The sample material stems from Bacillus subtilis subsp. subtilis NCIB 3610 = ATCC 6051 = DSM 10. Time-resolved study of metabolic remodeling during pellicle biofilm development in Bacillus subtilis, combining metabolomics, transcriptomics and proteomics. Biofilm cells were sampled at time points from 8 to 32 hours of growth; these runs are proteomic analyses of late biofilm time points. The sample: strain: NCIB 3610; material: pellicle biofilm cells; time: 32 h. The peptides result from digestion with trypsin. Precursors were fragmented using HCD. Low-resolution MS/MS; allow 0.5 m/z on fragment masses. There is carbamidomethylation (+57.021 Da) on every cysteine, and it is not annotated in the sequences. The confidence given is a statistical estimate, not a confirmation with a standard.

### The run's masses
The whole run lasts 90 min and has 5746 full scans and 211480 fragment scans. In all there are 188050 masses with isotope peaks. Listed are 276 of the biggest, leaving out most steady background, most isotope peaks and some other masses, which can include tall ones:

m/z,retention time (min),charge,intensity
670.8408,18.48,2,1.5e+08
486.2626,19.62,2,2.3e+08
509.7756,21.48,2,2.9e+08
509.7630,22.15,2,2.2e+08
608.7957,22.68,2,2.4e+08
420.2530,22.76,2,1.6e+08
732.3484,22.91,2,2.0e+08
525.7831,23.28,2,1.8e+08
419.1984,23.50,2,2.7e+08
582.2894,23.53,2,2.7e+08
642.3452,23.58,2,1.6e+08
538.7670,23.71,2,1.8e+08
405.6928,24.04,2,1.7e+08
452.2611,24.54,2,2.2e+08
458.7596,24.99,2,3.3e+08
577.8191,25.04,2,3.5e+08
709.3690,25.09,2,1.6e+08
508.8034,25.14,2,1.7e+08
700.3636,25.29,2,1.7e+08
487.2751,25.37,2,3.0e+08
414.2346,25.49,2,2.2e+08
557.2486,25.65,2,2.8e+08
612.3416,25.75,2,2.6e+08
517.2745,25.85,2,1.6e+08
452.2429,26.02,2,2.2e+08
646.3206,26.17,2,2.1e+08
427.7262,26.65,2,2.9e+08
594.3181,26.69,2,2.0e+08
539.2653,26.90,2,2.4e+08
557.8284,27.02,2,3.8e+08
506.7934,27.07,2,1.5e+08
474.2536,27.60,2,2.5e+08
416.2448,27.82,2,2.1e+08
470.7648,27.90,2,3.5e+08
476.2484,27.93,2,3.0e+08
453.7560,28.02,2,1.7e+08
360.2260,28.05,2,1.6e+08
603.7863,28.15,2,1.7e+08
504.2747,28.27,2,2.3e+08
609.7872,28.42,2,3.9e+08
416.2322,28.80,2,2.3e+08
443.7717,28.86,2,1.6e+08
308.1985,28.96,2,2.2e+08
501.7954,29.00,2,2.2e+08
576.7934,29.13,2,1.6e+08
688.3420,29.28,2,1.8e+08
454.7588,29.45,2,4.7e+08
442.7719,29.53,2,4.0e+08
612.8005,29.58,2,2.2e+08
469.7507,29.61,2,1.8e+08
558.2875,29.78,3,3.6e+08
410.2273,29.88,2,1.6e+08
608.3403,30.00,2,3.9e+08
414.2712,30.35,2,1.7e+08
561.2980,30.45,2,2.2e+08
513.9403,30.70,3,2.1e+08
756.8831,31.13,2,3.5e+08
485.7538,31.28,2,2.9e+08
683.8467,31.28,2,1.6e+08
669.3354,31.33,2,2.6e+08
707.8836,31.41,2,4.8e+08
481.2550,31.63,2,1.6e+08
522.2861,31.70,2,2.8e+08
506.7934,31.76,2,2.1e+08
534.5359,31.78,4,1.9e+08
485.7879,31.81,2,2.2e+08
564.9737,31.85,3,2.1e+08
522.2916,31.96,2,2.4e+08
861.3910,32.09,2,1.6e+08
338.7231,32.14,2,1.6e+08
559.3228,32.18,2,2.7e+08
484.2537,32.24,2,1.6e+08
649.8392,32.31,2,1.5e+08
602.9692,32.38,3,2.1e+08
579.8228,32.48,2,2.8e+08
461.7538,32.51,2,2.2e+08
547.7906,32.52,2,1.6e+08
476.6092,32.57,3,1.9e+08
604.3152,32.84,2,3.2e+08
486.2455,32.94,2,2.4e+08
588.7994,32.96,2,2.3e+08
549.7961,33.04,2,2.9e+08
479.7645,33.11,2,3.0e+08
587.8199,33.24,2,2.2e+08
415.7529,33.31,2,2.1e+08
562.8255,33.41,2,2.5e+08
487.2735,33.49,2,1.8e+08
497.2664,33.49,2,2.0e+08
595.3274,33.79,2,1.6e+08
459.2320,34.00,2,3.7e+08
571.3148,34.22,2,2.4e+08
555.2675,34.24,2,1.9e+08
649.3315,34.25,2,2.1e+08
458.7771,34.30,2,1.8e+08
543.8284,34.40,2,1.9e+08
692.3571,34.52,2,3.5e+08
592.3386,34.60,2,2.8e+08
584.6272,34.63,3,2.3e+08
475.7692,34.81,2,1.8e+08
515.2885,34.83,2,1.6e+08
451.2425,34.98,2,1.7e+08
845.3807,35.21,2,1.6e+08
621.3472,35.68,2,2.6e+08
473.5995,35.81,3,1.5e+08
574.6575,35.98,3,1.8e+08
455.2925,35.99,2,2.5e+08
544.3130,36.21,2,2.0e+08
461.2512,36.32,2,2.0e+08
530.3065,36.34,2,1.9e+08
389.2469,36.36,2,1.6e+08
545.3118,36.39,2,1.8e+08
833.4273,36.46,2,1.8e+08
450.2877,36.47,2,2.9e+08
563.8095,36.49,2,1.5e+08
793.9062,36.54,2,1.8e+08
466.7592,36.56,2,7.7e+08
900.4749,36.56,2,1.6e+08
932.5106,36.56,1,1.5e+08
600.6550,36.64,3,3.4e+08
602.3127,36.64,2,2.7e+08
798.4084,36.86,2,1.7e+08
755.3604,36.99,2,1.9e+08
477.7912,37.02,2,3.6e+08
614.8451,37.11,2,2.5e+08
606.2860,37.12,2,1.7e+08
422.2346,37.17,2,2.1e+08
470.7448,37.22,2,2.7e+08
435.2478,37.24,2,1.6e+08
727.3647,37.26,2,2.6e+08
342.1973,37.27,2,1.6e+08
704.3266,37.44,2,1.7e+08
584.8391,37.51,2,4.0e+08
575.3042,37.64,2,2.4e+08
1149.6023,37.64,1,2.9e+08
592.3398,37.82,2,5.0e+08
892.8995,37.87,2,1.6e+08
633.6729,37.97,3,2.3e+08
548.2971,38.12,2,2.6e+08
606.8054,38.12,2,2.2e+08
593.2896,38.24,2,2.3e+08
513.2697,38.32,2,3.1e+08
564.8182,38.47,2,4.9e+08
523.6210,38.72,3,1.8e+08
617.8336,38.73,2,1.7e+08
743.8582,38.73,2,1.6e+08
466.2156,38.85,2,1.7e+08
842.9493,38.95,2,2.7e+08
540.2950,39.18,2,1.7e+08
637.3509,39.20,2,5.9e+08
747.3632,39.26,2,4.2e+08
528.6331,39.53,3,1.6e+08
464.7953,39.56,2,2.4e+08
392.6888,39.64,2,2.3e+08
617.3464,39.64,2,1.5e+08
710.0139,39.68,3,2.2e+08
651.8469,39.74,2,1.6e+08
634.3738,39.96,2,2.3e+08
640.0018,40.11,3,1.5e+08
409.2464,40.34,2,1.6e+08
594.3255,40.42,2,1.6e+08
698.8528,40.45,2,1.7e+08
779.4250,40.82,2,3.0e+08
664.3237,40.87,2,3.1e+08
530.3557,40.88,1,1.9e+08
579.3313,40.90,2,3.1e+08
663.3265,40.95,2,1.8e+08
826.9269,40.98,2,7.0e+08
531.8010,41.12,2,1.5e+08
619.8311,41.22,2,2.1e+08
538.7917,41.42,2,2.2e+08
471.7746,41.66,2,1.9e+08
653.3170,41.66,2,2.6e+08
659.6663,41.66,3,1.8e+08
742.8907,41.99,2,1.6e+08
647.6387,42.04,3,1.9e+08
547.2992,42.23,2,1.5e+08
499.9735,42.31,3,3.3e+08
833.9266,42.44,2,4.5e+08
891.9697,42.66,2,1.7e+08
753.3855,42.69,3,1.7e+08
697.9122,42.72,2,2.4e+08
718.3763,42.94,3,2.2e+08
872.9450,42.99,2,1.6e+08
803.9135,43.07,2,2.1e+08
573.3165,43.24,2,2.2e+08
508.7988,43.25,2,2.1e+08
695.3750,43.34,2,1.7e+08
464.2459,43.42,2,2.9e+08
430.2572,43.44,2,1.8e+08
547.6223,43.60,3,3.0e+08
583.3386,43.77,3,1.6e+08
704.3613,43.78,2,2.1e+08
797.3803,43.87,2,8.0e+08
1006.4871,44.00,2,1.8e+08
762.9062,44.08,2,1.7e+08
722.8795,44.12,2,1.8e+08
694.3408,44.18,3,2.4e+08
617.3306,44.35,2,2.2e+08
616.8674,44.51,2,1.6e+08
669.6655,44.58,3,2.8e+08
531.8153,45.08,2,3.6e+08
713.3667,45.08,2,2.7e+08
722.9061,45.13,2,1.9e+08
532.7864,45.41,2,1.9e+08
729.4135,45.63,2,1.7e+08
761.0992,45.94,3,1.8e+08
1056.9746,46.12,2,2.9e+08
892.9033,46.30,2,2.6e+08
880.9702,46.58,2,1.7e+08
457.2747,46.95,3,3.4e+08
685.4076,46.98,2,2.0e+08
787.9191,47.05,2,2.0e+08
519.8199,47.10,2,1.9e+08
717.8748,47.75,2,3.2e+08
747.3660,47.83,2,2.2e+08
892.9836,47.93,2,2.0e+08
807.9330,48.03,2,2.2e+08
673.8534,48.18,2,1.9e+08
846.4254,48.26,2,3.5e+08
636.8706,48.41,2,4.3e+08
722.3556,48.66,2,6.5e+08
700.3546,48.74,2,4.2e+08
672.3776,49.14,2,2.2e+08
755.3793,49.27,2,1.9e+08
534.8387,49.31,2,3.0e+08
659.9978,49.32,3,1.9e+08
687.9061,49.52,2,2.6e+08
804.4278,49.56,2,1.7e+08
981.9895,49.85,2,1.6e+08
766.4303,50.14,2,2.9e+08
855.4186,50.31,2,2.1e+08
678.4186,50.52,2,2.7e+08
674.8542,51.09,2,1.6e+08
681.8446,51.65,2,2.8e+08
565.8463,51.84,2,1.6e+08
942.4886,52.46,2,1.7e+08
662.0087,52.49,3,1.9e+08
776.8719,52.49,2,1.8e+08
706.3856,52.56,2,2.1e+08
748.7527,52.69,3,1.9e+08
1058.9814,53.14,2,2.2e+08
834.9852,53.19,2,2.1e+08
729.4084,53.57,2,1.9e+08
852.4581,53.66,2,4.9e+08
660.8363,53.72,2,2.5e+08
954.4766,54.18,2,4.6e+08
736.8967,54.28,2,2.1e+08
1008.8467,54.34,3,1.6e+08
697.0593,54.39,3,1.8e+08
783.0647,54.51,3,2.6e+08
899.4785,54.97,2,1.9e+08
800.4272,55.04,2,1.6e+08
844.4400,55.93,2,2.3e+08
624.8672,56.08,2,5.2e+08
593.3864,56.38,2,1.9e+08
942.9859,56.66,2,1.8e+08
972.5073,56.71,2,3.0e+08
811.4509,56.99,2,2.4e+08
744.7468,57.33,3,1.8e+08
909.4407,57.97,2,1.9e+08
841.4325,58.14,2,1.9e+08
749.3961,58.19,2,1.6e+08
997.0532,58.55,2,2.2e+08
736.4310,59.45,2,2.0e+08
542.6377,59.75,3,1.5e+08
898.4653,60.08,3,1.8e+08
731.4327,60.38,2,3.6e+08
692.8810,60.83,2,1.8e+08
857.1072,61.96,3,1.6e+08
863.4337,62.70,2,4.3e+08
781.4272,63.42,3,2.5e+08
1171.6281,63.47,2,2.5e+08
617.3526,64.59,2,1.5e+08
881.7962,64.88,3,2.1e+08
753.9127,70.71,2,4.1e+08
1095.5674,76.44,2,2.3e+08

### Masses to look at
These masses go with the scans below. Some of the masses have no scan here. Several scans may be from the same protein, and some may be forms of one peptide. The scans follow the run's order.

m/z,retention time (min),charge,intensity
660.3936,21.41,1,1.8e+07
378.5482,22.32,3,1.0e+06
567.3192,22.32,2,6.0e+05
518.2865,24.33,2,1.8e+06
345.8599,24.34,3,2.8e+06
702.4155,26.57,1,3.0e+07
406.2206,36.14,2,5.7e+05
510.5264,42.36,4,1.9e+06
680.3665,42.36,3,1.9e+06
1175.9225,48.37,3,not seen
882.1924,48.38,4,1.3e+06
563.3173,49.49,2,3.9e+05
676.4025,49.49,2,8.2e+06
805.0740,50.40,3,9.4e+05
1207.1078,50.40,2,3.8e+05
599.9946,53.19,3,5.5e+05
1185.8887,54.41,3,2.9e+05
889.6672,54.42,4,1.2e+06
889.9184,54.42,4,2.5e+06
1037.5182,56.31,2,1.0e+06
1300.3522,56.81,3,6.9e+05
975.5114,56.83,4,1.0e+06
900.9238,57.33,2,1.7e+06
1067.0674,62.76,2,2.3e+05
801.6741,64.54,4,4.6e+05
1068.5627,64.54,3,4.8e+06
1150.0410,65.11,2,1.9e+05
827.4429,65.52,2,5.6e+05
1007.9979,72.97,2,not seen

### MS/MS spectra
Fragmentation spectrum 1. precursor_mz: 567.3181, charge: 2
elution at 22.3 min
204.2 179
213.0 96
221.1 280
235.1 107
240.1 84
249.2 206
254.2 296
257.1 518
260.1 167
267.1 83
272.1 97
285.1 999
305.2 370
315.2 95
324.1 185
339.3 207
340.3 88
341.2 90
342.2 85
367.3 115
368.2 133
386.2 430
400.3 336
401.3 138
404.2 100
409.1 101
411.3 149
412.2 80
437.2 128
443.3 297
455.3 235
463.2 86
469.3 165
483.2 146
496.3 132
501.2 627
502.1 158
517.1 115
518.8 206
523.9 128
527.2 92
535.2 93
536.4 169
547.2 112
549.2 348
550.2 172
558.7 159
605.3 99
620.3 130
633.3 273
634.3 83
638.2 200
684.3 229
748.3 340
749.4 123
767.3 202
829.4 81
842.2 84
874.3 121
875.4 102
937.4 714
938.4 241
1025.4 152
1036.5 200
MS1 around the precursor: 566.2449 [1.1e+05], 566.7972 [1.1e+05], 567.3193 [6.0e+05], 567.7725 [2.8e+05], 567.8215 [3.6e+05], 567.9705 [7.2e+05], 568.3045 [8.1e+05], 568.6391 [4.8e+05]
Assigned peaks: 305.2 = y3 +TGK | 404.2 = y4 +V | 501.2 = y5 +P | 638.2 = y6 +H | 767.3 = y7 +E | 937.4 = y9 +GL | 469.3 = y9 2+ | 1036.5 = y10 +V | 518.8 = y10 2+ | 254.2 = b3 +PVG | 367.3 = b4 +L | 496.3 = b5 +E | 633.3 = b6 +H | 829.4 = b8 +PV | 386.2 = y4-H2O | 483.2 = y5-H2O | 502.1 = y5 M+1 | 634.3 = b6 M+1 | 938.4 = y9 M+1
Proposed peptide: PVGLEHPVTGK, 99%
From: Methylenetetrahydrofolate--tRNA-(uracil-5-)-methyltransferase TrmFO (trmFO, P39815)

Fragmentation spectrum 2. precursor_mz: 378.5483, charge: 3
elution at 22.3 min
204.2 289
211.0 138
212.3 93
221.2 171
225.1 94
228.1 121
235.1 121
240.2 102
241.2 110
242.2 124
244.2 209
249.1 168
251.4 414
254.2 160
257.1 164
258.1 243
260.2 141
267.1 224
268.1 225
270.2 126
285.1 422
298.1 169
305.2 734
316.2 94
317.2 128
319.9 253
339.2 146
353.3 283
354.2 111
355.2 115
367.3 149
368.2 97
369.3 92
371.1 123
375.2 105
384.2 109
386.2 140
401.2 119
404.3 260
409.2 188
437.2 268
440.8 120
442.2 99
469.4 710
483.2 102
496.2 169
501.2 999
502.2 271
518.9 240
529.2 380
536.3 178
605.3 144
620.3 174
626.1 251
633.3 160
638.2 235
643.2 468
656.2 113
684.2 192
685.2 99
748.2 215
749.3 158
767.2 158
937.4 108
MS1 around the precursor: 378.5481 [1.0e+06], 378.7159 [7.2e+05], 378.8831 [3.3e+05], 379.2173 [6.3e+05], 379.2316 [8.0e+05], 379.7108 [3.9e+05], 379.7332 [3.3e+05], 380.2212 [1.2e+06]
Same neutral mass as scan 1, in a different charge state and at about the same time. The peaks in common include scan 1's b5, b6, y3, y4, y5, y9, y9 2+ and y10 2+.
Assigned peaks: 204.2 = y2 +GK | 305.2 = y3 +T | 404.3 = y4 +V | 501.2 = y5 +P | 251.4 = y5 2+ | 319.9 = y6 2+ +H | 384.2 = y7 2+ +E | 440.8 = y8 2+ +L | 937.4 = y9 +G | 469.4 = y9 2+ | 518.9 = y10 2+ +V | 254.2 = b3 +PVG | 367.3 = b4 +L | 496.2 = b5 +E | 633.3 = b6 +H | 317.2 = b6 2+ | 339.2 = a4 | 502.2 = y5 M+1
Proposed peptide: PVGLEHPVTGK, 99%
From: Methylenetetrahydrofolate--tRNA-(uracil-5-)-methyltransferase TrmFO (trmFO, P39815)

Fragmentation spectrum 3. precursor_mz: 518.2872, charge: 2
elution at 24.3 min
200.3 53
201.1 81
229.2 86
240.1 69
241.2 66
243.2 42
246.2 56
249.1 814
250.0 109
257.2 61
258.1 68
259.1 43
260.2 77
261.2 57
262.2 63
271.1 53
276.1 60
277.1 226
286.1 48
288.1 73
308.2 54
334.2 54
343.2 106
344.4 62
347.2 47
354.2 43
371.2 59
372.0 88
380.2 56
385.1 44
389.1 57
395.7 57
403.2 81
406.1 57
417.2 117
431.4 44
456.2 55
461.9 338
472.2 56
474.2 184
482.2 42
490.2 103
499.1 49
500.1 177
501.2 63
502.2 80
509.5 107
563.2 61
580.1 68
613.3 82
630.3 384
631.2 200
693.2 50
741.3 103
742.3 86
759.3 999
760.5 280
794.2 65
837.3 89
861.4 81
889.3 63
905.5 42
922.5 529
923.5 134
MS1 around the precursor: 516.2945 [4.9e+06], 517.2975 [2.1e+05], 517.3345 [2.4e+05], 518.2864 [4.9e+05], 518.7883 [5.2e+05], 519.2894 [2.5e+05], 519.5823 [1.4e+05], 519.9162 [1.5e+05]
Assigned peaks: 246.2 = y2 +VK | 343.2 = y3 +P | 630.3 = y5 +MR | 759.3 = y6 +E | 380.2 = y6 2+ | 922.5 = y7 +Y | 461.9 = y7 2+ | 277.1 = b2 +LY | 693.2 = b5 +EMR | 229.2 = y2-NH3 | 613.3 = y5-NH3 | 741.3 = y6-H2O | 905.5 = y7-NH3 | 249.1 = a2 | 861.4 = a7 | 509.5 = precursor-H2O 2+ | 631.2 = y5 M+1 | 760.5 = y6 M+1 | 923.5 = y7 M+1
Proposed peptide: LYEMRPVK, 95%
From: Methylenetetrahydrofolate--tRNA-(uracil-5-)-methyltransferase TrmFO (trmFO, P39815)

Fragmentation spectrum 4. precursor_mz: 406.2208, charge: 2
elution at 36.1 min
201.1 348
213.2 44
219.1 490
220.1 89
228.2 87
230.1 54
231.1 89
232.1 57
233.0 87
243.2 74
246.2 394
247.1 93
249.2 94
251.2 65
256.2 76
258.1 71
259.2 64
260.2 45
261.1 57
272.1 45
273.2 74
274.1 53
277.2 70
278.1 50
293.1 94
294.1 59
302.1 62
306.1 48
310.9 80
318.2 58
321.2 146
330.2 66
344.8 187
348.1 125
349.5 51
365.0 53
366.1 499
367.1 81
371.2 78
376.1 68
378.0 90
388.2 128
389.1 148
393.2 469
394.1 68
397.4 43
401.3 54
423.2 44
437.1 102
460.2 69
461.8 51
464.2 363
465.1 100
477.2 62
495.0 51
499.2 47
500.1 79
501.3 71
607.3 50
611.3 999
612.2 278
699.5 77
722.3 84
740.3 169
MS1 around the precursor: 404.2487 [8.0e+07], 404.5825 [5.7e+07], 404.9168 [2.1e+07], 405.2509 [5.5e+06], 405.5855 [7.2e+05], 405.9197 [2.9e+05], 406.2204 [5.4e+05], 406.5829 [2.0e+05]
Assigned peaks: 246.2 = y2 +VK | 393.2 = y3 +F | 464.2 = y4 +A | 233.0 = y4 2+ | 611.3 = y5 +F | 740.3 = y6 +E | 201.1 = b2 +AE | 348.1 = b3 +F | 330.2 = b3-H2O | 394.1 = y3 M+1 | 465.1 = y4 M+1 | 612.2 = y5 M+1
Proposed peptide: AEFAFVK, 80% or none of these, 20%
From: Inner spore coat protein H (cotH, Q45535), if the peptide is right

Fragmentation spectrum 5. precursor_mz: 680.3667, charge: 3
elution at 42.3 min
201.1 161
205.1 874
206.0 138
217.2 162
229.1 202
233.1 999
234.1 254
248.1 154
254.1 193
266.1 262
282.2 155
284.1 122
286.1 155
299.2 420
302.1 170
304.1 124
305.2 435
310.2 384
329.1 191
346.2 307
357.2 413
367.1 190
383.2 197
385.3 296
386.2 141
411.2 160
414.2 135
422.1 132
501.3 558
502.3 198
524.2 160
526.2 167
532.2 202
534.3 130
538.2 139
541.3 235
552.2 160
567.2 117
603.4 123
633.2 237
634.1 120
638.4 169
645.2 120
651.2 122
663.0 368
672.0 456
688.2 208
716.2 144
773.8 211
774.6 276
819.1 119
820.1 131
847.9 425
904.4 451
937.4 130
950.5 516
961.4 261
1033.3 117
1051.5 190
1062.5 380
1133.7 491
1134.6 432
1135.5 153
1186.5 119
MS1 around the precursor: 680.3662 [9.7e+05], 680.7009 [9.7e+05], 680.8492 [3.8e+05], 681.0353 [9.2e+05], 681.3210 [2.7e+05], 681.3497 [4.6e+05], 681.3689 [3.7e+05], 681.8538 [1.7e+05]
Against scan 1, this peptide measures about 905.46 Da heavier. Shared peaks include scan 1's y3, y5 and y6.
Assigned peaks: 305.2 = y3 +TGK | 501.3 = y5 +PV | 638.4 = y6 +H | 1133.7 = y11 | 567.2 = y11 2+ | 847.9 = y16 2+ | 904.4 = y17 2+ +L | 233.1 = b2 +TM | 346.2 = b3 +L | 552.2 = b10 2+ | 532.2 = b5-H2O | 205.1 = a2 | 1134.6 = y11 M+1
Proposed peptide: TMLFGPMKPVGLEHPVTGK, 99%
From: Methylenetetrahydrofolate--tRNA-(uracil-5-)-methyltransferase TrmFO (trmFO, P39815)

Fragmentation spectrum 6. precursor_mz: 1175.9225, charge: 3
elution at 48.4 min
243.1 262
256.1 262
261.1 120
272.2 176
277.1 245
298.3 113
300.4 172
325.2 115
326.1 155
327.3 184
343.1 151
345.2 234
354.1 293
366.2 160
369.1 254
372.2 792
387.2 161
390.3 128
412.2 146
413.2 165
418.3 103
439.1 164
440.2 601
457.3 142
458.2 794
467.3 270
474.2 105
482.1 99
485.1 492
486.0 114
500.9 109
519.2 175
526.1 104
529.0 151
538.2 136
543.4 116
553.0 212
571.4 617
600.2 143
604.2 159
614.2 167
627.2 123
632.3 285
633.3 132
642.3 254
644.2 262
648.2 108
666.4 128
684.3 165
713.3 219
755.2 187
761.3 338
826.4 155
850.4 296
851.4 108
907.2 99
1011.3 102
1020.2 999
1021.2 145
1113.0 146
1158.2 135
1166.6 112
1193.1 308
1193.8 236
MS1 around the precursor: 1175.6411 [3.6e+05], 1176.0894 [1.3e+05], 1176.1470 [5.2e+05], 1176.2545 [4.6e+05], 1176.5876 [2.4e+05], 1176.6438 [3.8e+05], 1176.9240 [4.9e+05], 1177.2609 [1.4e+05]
Assigned peaks: 390.3 = y3 +TNR | 648.2 = y19 3+ | 1020.2 = y20 2+ +P | 1113.0 = y22 2+ +SV | 1193.1 = y23 2+ +C | 387.2 = b4 | 458.2 = b5 +A | 571.4 = b6 +I | 684.3 = b7 +I | 826.4 = b9 +AA | 372.2 = y3-H2O | 369.1 = b4-H2O | 440.2 = b5-H2O | 666.4 = b7-H2O | 272.2 = a3 or y2-NH3
Proposed peptide: ALDSAIIAAADECSVPAGGALAVDRHEFAASVTNR, 90%
From: Methylenetetrahydrofolate--tRNA-(uracil-5-)-methyltransferase TrmFO (trmFO, P39815)

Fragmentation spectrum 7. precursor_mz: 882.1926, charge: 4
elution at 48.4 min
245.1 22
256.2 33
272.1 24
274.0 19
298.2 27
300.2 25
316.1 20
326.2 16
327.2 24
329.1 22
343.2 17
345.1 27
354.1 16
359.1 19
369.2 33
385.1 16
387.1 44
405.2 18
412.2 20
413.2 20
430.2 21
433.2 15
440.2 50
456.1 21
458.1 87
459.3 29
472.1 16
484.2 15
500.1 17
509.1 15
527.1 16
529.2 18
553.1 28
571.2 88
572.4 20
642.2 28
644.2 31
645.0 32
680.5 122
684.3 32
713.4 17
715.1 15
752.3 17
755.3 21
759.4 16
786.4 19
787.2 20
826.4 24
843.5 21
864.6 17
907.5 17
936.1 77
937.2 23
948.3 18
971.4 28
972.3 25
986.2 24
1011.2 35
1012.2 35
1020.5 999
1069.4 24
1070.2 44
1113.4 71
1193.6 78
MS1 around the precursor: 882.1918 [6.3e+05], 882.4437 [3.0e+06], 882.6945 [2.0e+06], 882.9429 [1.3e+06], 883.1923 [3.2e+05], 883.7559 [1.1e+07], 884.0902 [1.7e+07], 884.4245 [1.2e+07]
Same neutral mass as scan 6, in a different charge state and at about the same time. The peaks in common include that scan's b4, b5, b6, b7, b9 and y20 2+.
Assigned peaks: 245.1 = y4 2+ | 843.5 = y15 2+ | 936.1 = y18 2+ +GGA | 971.4 = y19 2+ +A | 1020.5 = y20 2+ +P | 680.5 = y20 3+ | 300.2 = b3 +ALD | 387.1 = b4 +S | 458.1 = b5 +A | 571.2 = b6 +I | 684.3 = b7 +I | 755.3 = b8 +A | 826.4 = b9 +A | 369.2 = b4-H2O | 440.2 = b5-H2O | 553.1 = b6-H2O | 430.2 = a5 | 459.3 = b5 M+1 | 572.4 = b6 M+1
Proposed peptide: ALDSAIIAAADECSVPAGGALAVDRHEFAASVTNR, 99%
From: Methylenetetrahydrofolate--tRNA-(uracil-5-)-methyltransferase TrmFO (trmFO, P39815)

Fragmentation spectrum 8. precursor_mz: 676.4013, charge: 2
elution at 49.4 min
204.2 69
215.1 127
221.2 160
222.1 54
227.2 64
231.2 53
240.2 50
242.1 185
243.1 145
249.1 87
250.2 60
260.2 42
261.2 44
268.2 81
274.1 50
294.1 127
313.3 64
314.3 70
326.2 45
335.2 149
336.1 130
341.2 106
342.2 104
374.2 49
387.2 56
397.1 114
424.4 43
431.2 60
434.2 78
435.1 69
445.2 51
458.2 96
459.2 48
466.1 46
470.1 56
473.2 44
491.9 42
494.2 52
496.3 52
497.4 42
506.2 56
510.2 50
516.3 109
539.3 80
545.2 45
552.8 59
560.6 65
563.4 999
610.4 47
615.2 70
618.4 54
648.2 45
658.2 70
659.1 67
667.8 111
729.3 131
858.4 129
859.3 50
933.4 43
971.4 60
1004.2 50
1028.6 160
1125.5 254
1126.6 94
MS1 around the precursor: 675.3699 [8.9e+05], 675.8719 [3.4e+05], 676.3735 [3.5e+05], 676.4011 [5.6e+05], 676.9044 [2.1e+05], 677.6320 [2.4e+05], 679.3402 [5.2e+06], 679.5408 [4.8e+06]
Assigned peaks: 274.1 = y2 +VR | 387.2 = y3 +I | 516.3 = y4 +E | 615.2 = y5 +V | 729.3 = y6 +N | 858.4 = y7 +E | 971.4 = y8 +L | 1028.6 = y9 +G | 1125.5 = y10 +P | 563.4 = y10 2+ | 227.2 = b2 +LI | 494.2 = b5 +PGL | 859.3 = y7 M+1 | 1126.6 = y10 M+1
Proposed peptide: LIPGLENVEIVR, 99%
From: Methylenetetrahydrofolate--tRNA-(uracil-5-)-methyltransferase TrmFO (trmFO, P39815)

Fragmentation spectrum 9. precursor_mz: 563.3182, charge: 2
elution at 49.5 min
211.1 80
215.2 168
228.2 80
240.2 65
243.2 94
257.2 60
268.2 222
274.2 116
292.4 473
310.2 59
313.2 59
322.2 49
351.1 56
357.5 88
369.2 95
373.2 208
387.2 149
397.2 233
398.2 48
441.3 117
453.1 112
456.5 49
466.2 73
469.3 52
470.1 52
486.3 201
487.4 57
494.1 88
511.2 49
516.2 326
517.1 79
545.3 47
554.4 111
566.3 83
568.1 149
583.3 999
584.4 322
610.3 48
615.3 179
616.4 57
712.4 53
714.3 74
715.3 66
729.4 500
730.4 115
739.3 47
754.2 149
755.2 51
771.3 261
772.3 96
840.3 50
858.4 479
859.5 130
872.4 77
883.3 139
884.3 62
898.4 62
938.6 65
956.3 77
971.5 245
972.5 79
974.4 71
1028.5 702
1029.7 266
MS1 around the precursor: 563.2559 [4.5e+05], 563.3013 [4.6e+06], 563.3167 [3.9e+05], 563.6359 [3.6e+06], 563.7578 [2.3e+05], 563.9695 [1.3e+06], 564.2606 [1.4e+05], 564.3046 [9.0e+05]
Against scan 8, this peptide measures about 226.17 Da lighter. The two peak together, so the shorter may have broken off the longer in the ion source. Shared peaks include scan 8's y2, y3, y4, y5, y6, y7, y8 and y9. Shifted by that mass: that scan's b5 to 268.2 (b3 here).
Assigned peaks: 274.2 = y2 +VR | 387.2 = y3 +I | 516.2 = y4 +E | 615.3 = y5 +V | 729.4 = y6 +N | 858.4 = y7 +E | 971.5 = y8 +L | 486.3 = y8 2+ | 1028.5 = y9 +G | 268.2 = b3 +PGL | 397.2 = b4 +E | 511.2 = b5 +N | 610.3 = b6 +V | 739.3 = b7 +E | 257.2 = y2-NH3 | 712.4 = y6-NH3 | 840.3 = y7-H2O | 494.1 = b5-NH3 | 240.2 = a3 | 369.2 = y3-H2O or a4 | 554.4 = precursor-H2O 2+ | 398.2 = b4 M+1 | 517.1 = y4 M+1 | 616.4 = y5 M+1 | 730.4 = y6 M+1 | 859.5 = y7 M+1 | 972.5 = y8 M+1 | 1029.7 = y9 M+1
Proposed peptide: PGLENVEIVR, 99%
From: Methylenetetrahydrofolate--tRNA-(uracil-5-)-methyltransferase TrmFO (trmFO, P39815)

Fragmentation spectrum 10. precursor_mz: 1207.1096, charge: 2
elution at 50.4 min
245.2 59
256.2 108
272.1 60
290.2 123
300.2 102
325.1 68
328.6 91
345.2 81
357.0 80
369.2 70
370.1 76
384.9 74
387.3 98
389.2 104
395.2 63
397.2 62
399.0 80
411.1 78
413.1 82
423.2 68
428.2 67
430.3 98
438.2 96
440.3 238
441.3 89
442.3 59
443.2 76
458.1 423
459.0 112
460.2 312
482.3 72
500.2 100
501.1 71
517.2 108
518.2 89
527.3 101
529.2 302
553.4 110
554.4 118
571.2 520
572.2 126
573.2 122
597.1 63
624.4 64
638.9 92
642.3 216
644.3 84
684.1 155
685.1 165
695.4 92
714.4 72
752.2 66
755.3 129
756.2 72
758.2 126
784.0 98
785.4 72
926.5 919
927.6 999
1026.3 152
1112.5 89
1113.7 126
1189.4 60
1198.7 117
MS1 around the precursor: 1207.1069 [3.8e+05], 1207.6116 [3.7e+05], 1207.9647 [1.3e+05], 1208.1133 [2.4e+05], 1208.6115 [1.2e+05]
Against scan 7, this peptide measures about 1112.54 Da lighter. Recurring here: scan 7's b3, b4, b5, b6, b7 and b8.
Assigned peaks: 290.2 = y2 +DR | 389.2 = y3 +V | 460.2 = y4 +A | 644.3 = y6 +AL | 758.2 = y8 +GG | 926.5 = y10 +PA | 1112.5 = y12 +SV | 300.2 = b3 +ALD | 387.3 = b4 +S | 458.1 = b5 +A | 571.2 = b6 +I | 684.1 = b7 +I | 755.3 = b8 +A | 443.2 = y4-NH3 | 785.4 = y16-H2O 2+ | 369.2 = b4-H2O | 370.1 = b4-NH3 | 440.3 = b5-H2O | 553.4 = b6-H2O | 430.3 = a5 | 441.3 = b5-H2O M+1 | 459.0 = b5 M+1 | 572.2 = b6 M+1 | 756.2 = b8 M+1
Proposed peptide: ALDSAIIAAADECSVPAGGALAVDR, 99%
From: Methylenetetrahydrofolate--tRNA-(uracil-5-)-methyltransferase TrmFO (trmFO, P39815)

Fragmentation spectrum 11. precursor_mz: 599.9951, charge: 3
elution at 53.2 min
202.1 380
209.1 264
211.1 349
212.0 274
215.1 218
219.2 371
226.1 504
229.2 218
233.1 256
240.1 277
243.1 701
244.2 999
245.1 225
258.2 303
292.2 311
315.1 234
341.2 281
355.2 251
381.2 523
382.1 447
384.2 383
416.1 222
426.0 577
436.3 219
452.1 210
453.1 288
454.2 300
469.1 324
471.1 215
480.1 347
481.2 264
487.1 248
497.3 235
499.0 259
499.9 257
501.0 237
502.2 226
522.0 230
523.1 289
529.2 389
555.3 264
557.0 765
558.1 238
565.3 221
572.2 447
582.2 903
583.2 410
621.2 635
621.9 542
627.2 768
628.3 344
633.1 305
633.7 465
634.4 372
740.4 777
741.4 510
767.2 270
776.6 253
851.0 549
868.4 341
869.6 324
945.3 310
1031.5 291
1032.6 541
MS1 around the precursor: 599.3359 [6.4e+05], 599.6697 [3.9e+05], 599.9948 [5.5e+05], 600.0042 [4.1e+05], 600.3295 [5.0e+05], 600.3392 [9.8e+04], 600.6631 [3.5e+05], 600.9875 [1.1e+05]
Assigned peaks: 244.2 = y2 +PK | 381.2 = y3 +H | 480.1 = y4 +V | 627.2 = y5 +F | 740.4 = y6 +L | 868.4 = y7 +Q | 1031.5 = y8 +Y | 621.2 = y10 2+ +PL | 243.1 = b2 +NQ | 767.2 = b7 | 384.2 = b7 2+ | 215.1 = a2 | 226.1 = y2-H2O or b2-NH3 | 628.3 = y5 M+1
Proposed peptide: NQSNLPLYQLFVHPK, 99%
From: Inner spore coat protein H (cotH, Q45535)

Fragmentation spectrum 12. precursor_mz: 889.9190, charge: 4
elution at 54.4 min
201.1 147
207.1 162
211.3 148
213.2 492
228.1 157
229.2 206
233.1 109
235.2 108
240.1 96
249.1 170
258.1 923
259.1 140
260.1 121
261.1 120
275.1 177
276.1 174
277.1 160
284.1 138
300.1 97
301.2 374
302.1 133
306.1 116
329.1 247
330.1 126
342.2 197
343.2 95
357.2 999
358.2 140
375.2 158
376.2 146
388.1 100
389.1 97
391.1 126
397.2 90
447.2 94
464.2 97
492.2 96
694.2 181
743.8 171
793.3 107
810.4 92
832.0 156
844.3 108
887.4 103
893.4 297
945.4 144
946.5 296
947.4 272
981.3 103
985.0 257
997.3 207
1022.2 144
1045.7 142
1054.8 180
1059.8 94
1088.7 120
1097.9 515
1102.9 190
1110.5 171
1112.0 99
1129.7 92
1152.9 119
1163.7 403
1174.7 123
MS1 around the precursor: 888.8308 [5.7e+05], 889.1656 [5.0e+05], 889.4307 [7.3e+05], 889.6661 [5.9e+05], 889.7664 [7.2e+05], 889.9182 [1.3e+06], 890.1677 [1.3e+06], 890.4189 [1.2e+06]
Assigned peaks: 357.2 = y3 +PLK | 844.3 = y8 | 945.4 = y9 +T | 1129.7 = y11 +AL | 981.3 = y17 2+ | 1045.7 = y18 2+ +E | 1174.7 = y20 2+ +EE | 893.4 = y23 3+ +PMT | 258.1 = b3 +GEA | 329.1 = b4 +A | 492.2 = b5 +Y | 240.1 = b3-H2O | 301.2 = a4 | 358.2 = y3 M+1
Proposed peptide: GEAAYLNCPMTEEEFDRFHEALTSAETVPLK picked at isotope +1, 90%
From: Methylenetetrahydrofolate--tRNA-(uracil-5-)-methyltransferase TrmFO (trmFO, P39815)

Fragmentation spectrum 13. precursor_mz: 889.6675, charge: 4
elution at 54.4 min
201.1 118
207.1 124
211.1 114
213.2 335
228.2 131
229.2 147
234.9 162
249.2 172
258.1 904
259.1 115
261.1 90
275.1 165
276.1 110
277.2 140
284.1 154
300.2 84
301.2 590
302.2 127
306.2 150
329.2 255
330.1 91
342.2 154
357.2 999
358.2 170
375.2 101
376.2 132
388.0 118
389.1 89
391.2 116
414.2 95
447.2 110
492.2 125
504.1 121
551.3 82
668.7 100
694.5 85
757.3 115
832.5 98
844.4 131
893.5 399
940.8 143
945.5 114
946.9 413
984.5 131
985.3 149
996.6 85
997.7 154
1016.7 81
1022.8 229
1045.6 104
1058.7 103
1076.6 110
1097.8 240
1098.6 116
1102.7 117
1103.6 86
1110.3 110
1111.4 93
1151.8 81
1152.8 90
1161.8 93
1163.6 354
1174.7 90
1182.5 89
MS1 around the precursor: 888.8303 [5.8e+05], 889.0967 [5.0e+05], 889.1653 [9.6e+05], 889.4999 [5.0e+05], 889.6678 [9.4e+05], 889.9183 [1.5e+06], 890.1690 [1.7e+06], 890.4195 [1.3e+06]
Assigned peaks: 357.2 = y3 +PLK | 757.3 = y7 | 844.4 = y8 +S | 945.5 = y9 +T | 1058.7 = y10 +L | 1045.6 = y18 2+ | 1110.3 = y19 2+ +E | 1174.7 = y20 2+ +E | 893.5 = y23 3+ +PMT | 946.9 = y24 3+ +C | 258.1 = b3 +GEA | 329.2 = b4 +A | 492.2 = b5 +Y | 358.2 = y3 M+1
Proposed peptide: GEAAYLNCPMTEEEFDRFHEALTSAETVPLK, 99%
From: Methylenetetrahydrofolate--tRNA-(uracil-5-)-methyltransferase TrmFO (trmFO, P39815)

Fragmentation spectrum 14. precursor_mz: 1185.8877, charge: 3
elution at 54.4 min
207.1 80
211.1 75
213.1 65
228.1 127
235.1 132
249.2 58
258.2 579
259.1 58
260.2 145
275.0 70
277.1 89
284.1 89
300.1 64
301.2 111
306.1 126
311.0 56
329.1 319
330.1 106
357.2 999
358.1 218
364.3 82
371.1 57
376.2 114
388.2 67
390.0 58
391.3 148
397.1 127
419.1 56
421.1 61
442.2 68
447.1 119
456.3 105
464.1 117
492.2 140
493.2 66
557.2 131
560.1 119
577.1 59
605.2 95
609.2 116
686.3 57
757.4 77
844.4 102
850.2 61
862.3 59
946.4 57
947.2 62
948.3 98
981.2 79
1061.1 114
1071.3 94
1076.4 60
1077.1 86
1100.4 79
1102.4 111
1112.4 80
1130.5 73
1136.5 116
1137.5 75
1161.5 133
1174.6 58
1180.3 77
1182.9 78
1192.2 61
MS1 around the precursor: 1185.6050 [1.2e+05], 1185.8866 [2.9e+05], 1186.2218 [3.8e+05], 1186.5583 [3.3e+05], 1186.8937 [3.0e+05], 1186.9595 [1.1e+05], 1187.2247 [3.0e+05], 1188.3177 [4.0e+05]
The same neutral mass as scan 13, in a different charge state and at about the same time. Recurring here: that scan's b3, b4, b5, y3, y7, y8 and y20 2+.
Assigned peaks: 260.2 = y2 +LK | 357.2 = y3 +P | 456.3 = y4 +V | 557.2 = y5 +T | 686.3 = y6 +E | 757.4 = y7 +A | 844.4 = y8 +S | 850.2 = y15 2+ | 981.2 = y17 2+ +FD | 1174.6 = y20 2+ +EEE | 258.2 = b3 +GEA | 329.1 = b4 +A | 492.2 = b5 +Y | 605.2 = b6 +L | 862.3 = b8-NH3 | 358.1 = y3 M+1
Proposed peptide: GEAAYLNCPMTEEEFDRFHEALTSAETVPLK, 90%
From: Methylenetetrahydrofolate--tRNA-(uracil-5-)-methyltransferase TrmFO (trmFO, P39815)

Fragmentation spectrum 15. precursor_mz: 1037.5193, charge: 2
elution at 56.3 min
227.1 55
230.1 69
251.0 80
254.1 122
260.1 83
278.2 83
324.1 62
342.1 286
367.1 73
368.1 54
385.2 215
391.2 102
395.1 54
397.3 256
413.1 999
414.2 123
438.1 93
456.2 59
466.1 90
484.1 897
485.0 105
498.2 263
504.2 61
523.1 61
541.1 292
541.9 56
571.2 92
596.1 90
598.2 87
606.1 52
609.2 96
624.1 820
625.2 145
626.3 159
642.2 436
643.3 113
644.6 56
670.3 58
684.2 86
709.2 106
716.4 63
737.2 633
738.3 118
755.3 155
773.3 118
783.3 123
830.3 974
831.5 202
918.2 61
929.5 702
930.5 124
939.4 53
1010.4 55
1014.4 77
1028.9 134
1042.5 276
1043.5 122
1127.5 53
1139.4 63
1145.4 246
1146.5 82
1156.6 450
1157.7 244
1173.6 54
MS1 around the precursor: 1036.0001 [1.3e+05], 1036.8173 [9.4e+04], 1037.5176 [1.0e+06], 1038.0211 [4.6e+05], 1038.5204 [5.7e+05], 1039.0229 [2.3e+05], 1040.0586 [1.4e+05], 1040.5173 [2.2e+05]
Assigned peaks: 260.1 = y2 +LK | 397.3 = y3 +H | 498.2 = y4 +T | 626.3 = y5 +Q | 773.3 = y6 +F | 830.3 = y7 +G | 929.5 = y8 +V | 1042.5 = y9 +I | 1156.6 = y10 +N | 227.1 = b2 +(pyro)-QD | 342.1 = b3 +D | 413.1 = b4 +A | 484.1 = b5 +A | 541.1 = b6 +G | 642.2 = b7 +T | 755.3 = b8 +L | 918.2 = b9 +Y | 1145.4 = b11 +NI | 609.2 = y5-NH3 | 324.1 = b3-H2O | 395.1 = b4-H2O | 466.1 = b5-H2O | 523.1 = b6-H2O | 624.1 = b7-H2O | 737.2 = b8-H2O | 1014.4 = b10-H2O | 1127.5 = b11-H2O | 456.2 = a5 | 414.2 = b4 M+1 | 485.0 = b5 M+1 | 643.3 = b7 M+1 | 831.5 = y7 M+1 | 930.5 = y8 M+1 | 1043.5 = y9 M+1 | 1146.5 = b11 M+1 | 1157.7 = y10 M+1
Proposed peptide: (pyro)-QDDAAGTLYNIVGFQTHLK, 99%
From: Methylenetetrahydrofolate--tRNA-(uracil-5-)-methyltransferase TrmFO (trmFO, P39815)

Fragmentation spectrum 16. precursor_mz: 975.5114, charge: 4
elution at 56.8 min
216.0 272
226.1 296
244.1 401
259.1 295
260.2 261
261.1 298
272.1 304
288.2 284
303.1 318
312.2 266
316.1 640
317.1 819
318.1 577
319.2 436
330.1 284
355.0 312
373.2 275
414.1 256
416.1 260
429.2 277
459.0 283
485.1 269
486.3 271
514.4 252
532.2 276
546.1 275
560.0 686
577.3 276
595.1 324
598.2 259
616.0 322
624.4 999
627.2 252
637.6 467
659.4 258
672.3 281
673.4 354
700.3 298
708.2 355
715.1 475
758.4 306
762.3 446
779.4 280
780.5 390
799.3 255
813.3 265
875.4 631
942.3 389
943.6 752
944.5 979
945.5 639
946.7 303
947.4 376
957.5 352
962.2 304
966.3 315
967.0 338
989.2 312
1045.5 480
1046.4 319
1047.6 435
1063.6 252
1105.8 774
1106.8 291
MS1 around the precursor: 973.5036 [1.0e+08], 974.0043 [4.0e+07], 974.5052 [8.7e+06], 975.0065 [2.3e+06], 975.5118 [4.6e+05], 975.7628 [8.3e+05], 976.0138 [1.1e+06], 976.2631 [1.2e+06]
Assigned peaks: 459.0 = y4 | 546.1 = y5 +S | 659.4 = y6 +L | 330.1 = y6 2+ | 962.2 = y9 +SES | 1063.6 = y10 +T | 532.2 = y10 2+ | 1105.8 = y22 2+ | 762.3 = b7 | 560.0 = b10 2+ +INE | 624.4 = b11 2+ +E | 875.4 = y8 or b8
Proposed peptide: NHPNVTVINEEVTEIPEGPTIIATGPLTSESLSAQLK, 90%
From: Methylenetetrahydrofolate--tRNA-(uracil-5-)-methyltransferase TrmFO (trmFO, P39815)

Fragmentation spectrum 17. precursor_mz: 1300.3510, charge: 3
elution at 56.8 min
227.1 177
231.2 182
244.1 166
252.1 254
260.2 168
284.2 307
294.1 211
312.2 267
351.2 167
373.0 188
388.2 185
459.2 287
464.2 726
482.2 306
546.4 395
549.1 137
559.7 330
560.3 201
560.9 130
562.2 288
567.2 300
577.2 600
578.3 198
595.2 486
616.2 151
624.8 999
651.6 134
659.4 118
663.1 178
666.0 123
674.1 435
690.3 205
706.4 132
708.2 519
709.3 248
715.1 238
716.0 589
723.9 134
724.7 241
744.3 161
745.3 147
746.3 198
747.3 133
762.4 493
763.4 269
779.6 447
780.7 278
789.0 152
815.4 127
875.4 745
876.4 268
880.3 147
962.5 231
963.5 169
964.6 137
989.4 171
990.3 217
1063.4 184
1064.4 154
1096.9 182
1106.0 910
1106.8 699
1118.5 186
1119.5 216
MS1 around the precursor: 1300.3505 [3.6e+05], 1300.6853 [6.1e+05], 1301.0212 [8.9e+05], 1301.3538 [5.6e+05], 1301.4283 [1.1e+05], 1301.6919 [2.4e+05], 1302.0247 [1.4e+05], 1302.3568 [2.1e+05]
The same neutral mass as scan 16, at another charge and at about the same time. Shared peaks include that scan's b7, b10 2+, y4, y5, y6, y9, y10 and y22 2+.
Assigned peaks: 260.2 = y2 +LK | 388.2 = y3 +Q | 459.2 = y4 +A | 546.4 = y5 +S | 659.4 = y6 +L | 746.3 = y7 +S | 962.5 = y9 +SE | 1063.4 = y10 +T | 666.0 = y13 2+ +GPL | 1106.0 = y22 2+ | 252.1 = b2 +NH | 562.2 = b5 +PNV | 762.4 = b7 +TV | 989.4 = b9 +IN | 1118.5 = b10 +E | 559.7 = b10 2+ | 674.1 = b12 2+ +EV | 789.0 = b14 2+ +TE | 744.3 = b7-H2O | 875.4 = y8 or b8 | 763.4 = b7 M+1 | 963.5 = y9 M+1 | 1064.4 = y10 M+1
Proposed peptide: NHPNVTVINEEVTEIPEGPTIIATGPLTSESLSAQLK, 99%
From: Methylenetetrahydrofolate--tRNA-(uracil-5-)-methyltransferase TrmFO (trmFO, P39815)

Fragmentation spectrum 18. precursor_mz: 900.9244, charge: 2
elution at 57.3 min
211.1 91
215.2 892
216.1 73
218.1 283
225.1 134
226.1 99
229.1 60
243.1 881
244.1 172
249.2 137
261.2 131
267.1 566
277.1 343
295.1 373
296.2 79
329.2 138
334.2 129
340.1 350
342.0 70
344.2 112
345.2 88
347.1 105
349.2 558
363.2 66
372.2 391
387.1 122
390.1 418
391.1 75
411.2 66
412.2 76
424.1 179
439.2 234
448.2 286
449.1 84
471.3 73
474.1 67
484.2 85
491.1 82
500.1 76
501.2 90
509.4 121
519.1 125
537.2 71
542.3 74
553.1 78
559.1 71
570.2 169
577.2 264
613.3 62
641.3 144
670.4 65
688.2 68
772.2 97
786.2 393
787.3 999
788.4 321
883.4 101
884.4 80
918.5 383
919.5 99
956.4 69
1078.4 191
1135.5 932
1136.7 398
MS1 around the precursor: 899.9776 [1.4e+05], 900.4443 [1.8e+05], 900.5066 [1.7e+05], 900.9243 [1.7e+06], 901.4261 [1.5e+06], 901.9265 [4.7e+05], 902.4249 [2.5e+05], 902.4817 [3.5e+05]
Assigned peaks: 218.1 = y2 +AK | 349.2 = y3 +M | 448.2 = y4 +V | 577.2 = y5 +E | 787.3 = y7 +PI | 918.5 = y8 +M | 1078.4 = y9 +C | 1135.5 = y10 +G | 243.1 = b2 +EI | 390.1 = b3 +F | 537.2 = b4 +F | 883.4 = b7 +EGC | 225.1 = b2-H2O | 372.2 = b3-H2O | 519.1 = b4-H2O | 215.2 = a2 | 391.1 = b3 M+1 | 449.1 = y4 M+1 | 788.4 = y7 M+1 | 919.5 = y8 M+1 | 1136.7 = y10 M+1
Proposed peptide: EIFFEGCMPIEVMAK, 99%
From: Methylenetetrahydrofolate--tRNA-(uracil-5-)-methyltransferase TrmFO (trmFO, P39815)

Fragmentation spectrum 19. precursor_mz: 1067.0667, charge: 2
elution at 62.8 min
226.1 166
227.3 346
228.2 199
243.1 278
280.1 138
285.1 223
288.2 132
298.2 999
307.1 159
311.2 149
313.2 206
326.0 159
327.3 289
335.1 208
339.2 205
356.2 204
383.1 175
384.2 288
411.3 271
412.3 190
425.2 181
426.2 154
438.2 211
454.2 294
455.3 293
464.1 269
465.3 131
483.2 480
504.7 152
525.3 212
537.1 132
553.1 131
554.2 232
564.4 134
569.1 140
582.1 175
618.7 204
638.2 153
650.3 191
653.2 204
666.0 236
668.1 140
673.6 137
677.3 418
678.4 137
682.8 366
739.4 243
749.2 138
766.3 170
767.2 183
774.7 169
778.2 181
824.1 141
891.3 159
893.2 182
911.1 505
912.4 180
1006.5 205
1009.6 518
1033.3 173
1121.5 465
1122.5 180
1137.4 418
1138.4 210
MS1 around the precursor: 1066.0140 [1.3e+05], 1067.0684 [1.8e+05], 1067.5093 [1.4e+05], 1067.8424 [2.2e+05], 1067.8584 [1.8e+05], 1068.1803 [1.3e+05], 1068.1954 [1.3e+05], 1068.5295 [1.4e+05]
Assigned peaks: 677.3 = y5 | 1006.5 = y8 +DLT | 1121.5 = y9 +D | 298.2 = b3 +TPV | 411.3 = b4 +I | 525.3 = b5 +N | 653.2 = b7 +GA | 766.3 = b8 +L | 280.1 = b3-H2O | 564.4 = b6-H2O | 554.2 = a6 | 678.4 = y5 M+1 | 1122.5 = y9 M+1
Proposed peptide: TPVINGALFVDDLTPYIER, 98%
From: Mannitol-1-phosphate 5-dehydrogenase (mtlD, P42957)

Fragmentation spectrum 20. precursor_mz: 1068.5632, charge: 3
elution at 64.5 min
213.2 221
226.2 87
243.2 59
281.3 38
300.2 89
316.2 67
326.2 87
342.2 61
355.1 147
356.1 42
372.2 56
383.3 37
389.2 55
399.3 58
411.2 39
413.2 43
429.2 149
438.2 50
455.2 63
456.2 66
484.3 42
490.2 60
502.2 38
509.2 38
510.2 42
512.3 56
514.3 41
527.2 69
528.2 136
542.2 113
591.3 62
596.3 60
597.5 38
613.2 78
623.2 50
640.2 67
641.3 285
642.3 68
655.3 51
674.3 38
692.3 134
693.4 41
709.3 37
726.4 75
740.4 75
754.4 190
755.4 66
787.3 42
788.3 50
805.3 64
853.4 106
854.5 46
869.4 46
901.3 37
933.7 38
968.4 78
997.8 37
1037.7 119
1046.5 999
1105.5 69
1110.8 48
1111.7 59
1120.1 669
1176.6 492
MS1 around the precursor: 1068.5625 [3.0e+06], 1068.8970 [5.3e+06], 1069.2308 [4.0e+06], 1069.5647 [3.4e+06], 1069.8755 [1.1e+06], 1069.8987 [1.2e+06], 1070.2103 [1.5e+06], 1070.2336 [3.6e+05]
Assigned peaks: 389.2 = y3 +NQK | 490.2 = y4 +T | 591.3 = y5 +T | 692.3 = y6 +T | 805.3 = y7 +I | 968.4 = y8 +Y | 1105.5 = y9 +H | 1176.6 = y10 +A | 933.7 = y17 2+ | 1046.5 = y19 2+ +PQ | 213.2 = b2 +LV | 326.2 = b3 +L | 383.3 = b4 +G | 512.3 = b5 +E | 641.3 = b6 +E | 754.4 = b7 +L | 853.4 = b8 +V | 372.2 = y3-NH3 | 674.3 = y6-H2O | 788.3 = y7-NH3 | 355.1 = a4 | 642.3 = b6 M+1 | 693.4 = y6 M+1 | 755.4 = b7 M+1 | 854.5 = b8 M+1
Proposed peptide: LVLGEELVIFPQETAIGSMAHYITTTNQK, 99%
From: Methylenetetrahydrofolate--tRNA-(uracil-5-)-methyltransferase TrmFO (trmFO, P39815)

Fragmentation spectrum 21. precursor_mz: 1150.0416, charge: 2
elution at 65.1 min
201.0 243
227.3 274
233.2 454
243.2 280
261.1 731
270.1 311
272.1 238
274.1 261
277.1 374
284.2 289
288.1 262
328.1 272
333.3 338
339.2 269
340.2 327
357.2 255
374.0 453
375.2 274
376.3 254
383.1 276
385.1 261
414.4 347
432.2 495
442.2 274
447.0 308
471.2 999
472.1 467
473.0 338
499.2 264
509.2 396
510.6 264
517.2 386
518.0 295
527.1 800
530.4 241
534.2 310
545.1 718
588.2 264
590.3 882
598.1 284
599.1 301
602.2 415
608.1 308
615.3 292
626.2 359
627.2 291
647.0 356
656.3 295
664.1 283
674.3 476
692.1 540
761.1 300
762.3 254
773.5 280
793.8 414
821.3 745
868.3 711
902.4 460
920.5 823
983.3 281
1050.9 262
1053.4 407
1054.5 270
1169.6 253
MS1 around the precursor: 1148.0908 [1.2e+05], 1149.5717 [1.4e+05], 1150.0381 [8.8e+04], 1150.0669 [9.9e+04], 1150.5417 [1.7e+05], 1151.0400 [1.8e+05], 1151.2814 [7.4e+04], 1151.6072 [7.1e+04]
Assigned peaks: 590.3 = y5 | 868.3 = y7 +YD | 983.3 = y8 +D | 1169.6 = y9 +W | 274.1 = b3 +SGE | 432.2 = b5 +TG | 545.1 = b6 +L | 692.1 = b7 +F | 821.3 = b8 +E | 920.5 = b9 +V | 357.2 = b4-H2O | 527.1 = b6-H2O | 674.3 = b7-H2O | 902.4 = b9-H2O | 664.1 = a7
Proposed peptide: SGETGLFEVIPWDYDATWGR, 99%
From: Inner spore coat protein H (cotH, Q45535)

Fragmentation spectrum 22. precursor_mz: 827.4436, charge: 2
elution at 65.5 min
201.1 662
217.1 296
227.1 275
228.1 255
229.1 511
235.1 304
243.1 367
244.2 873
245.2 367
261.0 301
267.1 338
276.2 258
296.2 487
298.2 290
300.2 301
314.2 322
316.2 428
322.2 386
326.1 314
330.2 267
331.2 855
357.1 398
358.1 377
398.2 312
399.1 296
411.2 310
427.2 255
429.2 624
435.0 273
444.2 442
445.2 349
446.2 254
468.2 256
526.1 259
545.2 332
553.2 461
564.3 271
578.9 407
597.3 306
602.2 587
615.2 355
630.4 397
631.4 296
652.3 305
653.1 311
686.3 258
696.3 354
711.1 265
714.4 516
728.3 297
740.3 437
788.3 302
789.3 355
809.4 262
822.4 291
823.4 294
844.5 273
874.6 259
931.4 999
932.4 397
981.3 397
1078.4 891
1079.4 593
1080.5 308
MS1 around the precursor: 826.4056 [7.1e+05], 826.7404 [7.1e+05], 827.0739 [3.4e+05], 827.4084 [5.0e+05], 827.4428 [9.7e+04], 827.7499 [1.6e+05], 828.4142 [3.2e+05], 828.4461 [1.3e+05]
Assigned peaks: 244.2 = y2 +PK | 331.2 = y3 +S | 444.2 = y4 +L | 545.2 = y5 +T | 602.2 = y6 +G | 844.5 = y8 +EL | 931.4 = y9 +S | 1078.4 = y10 +F | 201.1 = b2 +LS | 314.2 = b3 +L | 429.2 = b4 +D | 227.1 = y2-NH3 | 427.2 = y4-NH3 | 296.2 = b3-H2O | 411.2 = b4-H2O | 932.4 = y9 M+1 | 1079.4 = y10 M+1
Proposed peptide: LSLDFFSELGTLSPK, 99%
From: Inner spore coat protein H (cotH, Q45535)

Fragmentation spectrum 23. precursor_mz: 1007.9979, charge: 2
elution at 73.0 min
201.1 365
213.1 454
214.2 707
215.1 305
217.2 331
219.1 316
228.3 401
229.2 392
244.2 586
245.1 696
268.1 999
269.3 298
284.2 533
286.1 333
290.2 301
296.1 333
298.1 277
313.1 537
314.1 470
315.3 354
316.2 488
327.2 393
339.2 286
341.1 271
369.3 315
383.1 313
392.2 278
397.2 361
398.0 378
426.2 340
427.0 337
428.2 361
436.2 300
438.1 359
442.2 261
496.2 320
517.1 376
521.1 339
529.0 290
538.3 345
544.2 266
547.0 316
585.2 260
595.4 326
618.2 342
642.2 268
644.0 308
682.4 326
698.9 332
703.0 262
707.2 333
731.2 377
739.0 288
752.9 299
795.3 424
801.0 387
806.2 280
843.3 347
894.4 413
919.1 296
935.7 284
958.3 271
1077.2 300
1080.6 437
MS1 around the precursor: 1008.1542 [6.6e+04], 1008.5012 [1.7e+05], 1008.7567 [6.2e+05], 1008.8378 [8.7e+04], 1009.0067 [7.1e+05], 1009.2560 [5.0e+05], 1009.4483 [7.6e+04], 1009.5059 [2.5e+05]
Assigned peaks: 438.1 = y4 | 682.4 = y6 +DE | 795.3 = y7 +I | 894.4 = y8 +V | 1080.6 = y9 +W | 801.0 = y13 2+ | 958.3 = y16 2+ +SVE | 286.1 = b3 +VSV | 806.2 = b7 | 268.1 = b3-H2O | 397.2 = b4-H2O
Proposed peptide: VSVEPFFEWVIDESGFK, 99%
From: Mannitol-1-phosphate 5-dehydrogenase (mtlD, P42957)

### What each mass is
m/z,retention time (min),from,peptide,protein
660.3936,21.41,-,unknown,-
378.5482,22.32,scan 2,PVGLEHPVTGK,trmFO
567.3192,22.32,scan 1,PVGLEHPVTGK,trmFO
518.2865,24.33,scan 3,LYEMRPVK,trmFO
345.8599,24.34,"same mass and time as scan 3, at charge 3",LYEMRPVK,trmFO
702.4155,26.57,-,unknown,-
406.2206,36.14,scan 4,AEFAFVK (uncertain),"cotH, if the peptide is right"
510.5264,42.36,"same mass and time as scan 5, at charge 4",TMLFGPMKPVGLEHPVTGK,trmFO
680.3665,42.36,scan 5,TMLFGPMKPVGLEHPVTGK,trmFO
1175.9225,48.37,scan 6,ALDSAIIAAADECSVPAGGALAVDRHEFAASVTNR,trmFO
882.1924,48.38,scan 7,ALDSAIIAAADECSVPAGGALAVDRHEFAASVTNR,trmFO
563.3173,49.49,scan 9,PGLENVEIVR,trmFO
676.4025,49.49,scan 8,LIPGLENVEIVR,trmFO
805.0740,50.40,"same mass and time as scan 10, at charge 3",ALDSAIIAAADECSVPAGGALAVDR,trmFO
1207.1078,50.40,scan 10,ALDSAIIAAADECSVPAGGALAVDR,trmFO
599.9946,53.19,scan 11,NQSNLPLYQLFVHPK,cotH
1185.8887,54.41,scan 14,GEAAYLNCPMTEEEFDRFHEALTSAETVPLK,trmFO
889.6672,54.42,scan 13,GEAAYLNCPMTEEEFDRFHEALTSAETVPLK,trmFO
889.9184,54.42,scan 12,GEAAYLNCPMTEEEFDRFHEALTSAETVPLK picked at isotope +1,trmFO
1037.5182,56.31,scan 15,(pyro)-QDDAAGTLYNIVGFQTHLK,trmFO
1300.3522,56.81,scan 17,NHPNVTVINEEVTEIPEGPTIIATGPLTSESLSAQLK,trmFO
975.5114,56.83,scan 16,NHPNVTVINEEVTEIPEGPTIIATGPLTSESLSAQLK,trmFO
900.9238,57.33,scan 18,EIFFEGCMPIEVMAK,trmFO
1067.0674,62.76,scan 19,TPVINGALFVDDLTPYIER,mtlD
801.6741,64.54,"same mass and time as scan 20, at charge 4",LVLGEELVIFPQETAIGSMAHYITTTNQK,trmFO
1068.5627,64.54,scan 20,LVLGEELVIFPQETAIGSMAHYITTTNQK,trmFO
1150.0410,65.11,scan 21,SGETGLFEVIPWDYDATWGR,cotH
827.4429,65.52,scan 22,LSLDFFSELGTLSPK,cotH
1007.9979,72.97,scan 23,VSVEPFFEWVIDESGFK,mtlD

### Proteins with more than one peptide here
- Scans 1, 2, 3, 5, 6, 7, 8, 9, 10, 12, 13, 14, 15, 16, 17, 18 and 20: 12 peptides of Methylenetetrahydrofolate--tRNA-(uracil-5-)-methyltransferase TrmFO (trmFO, P39815). These scans cover residues 31-38, 75-109, 112-148, 185-215, 220-234, 239-257, 267-285, 295-306 and 363-391 of its 435 residues.
- Scans 11, 21 and 22: 3 peptides of Inner spore coat protein H (cotH, Q45535). These scans cover residues 3-17, 94-108 and 239-258 of its 362 residues. Scan 4 may belong here too.
- Scans 19 and 23: 2 peptides of Mannitol-1-phosphate 5-dehydrogenase (mtlD, P42957). These scans cover residues 171-187 and 190-208 of its 373 residues.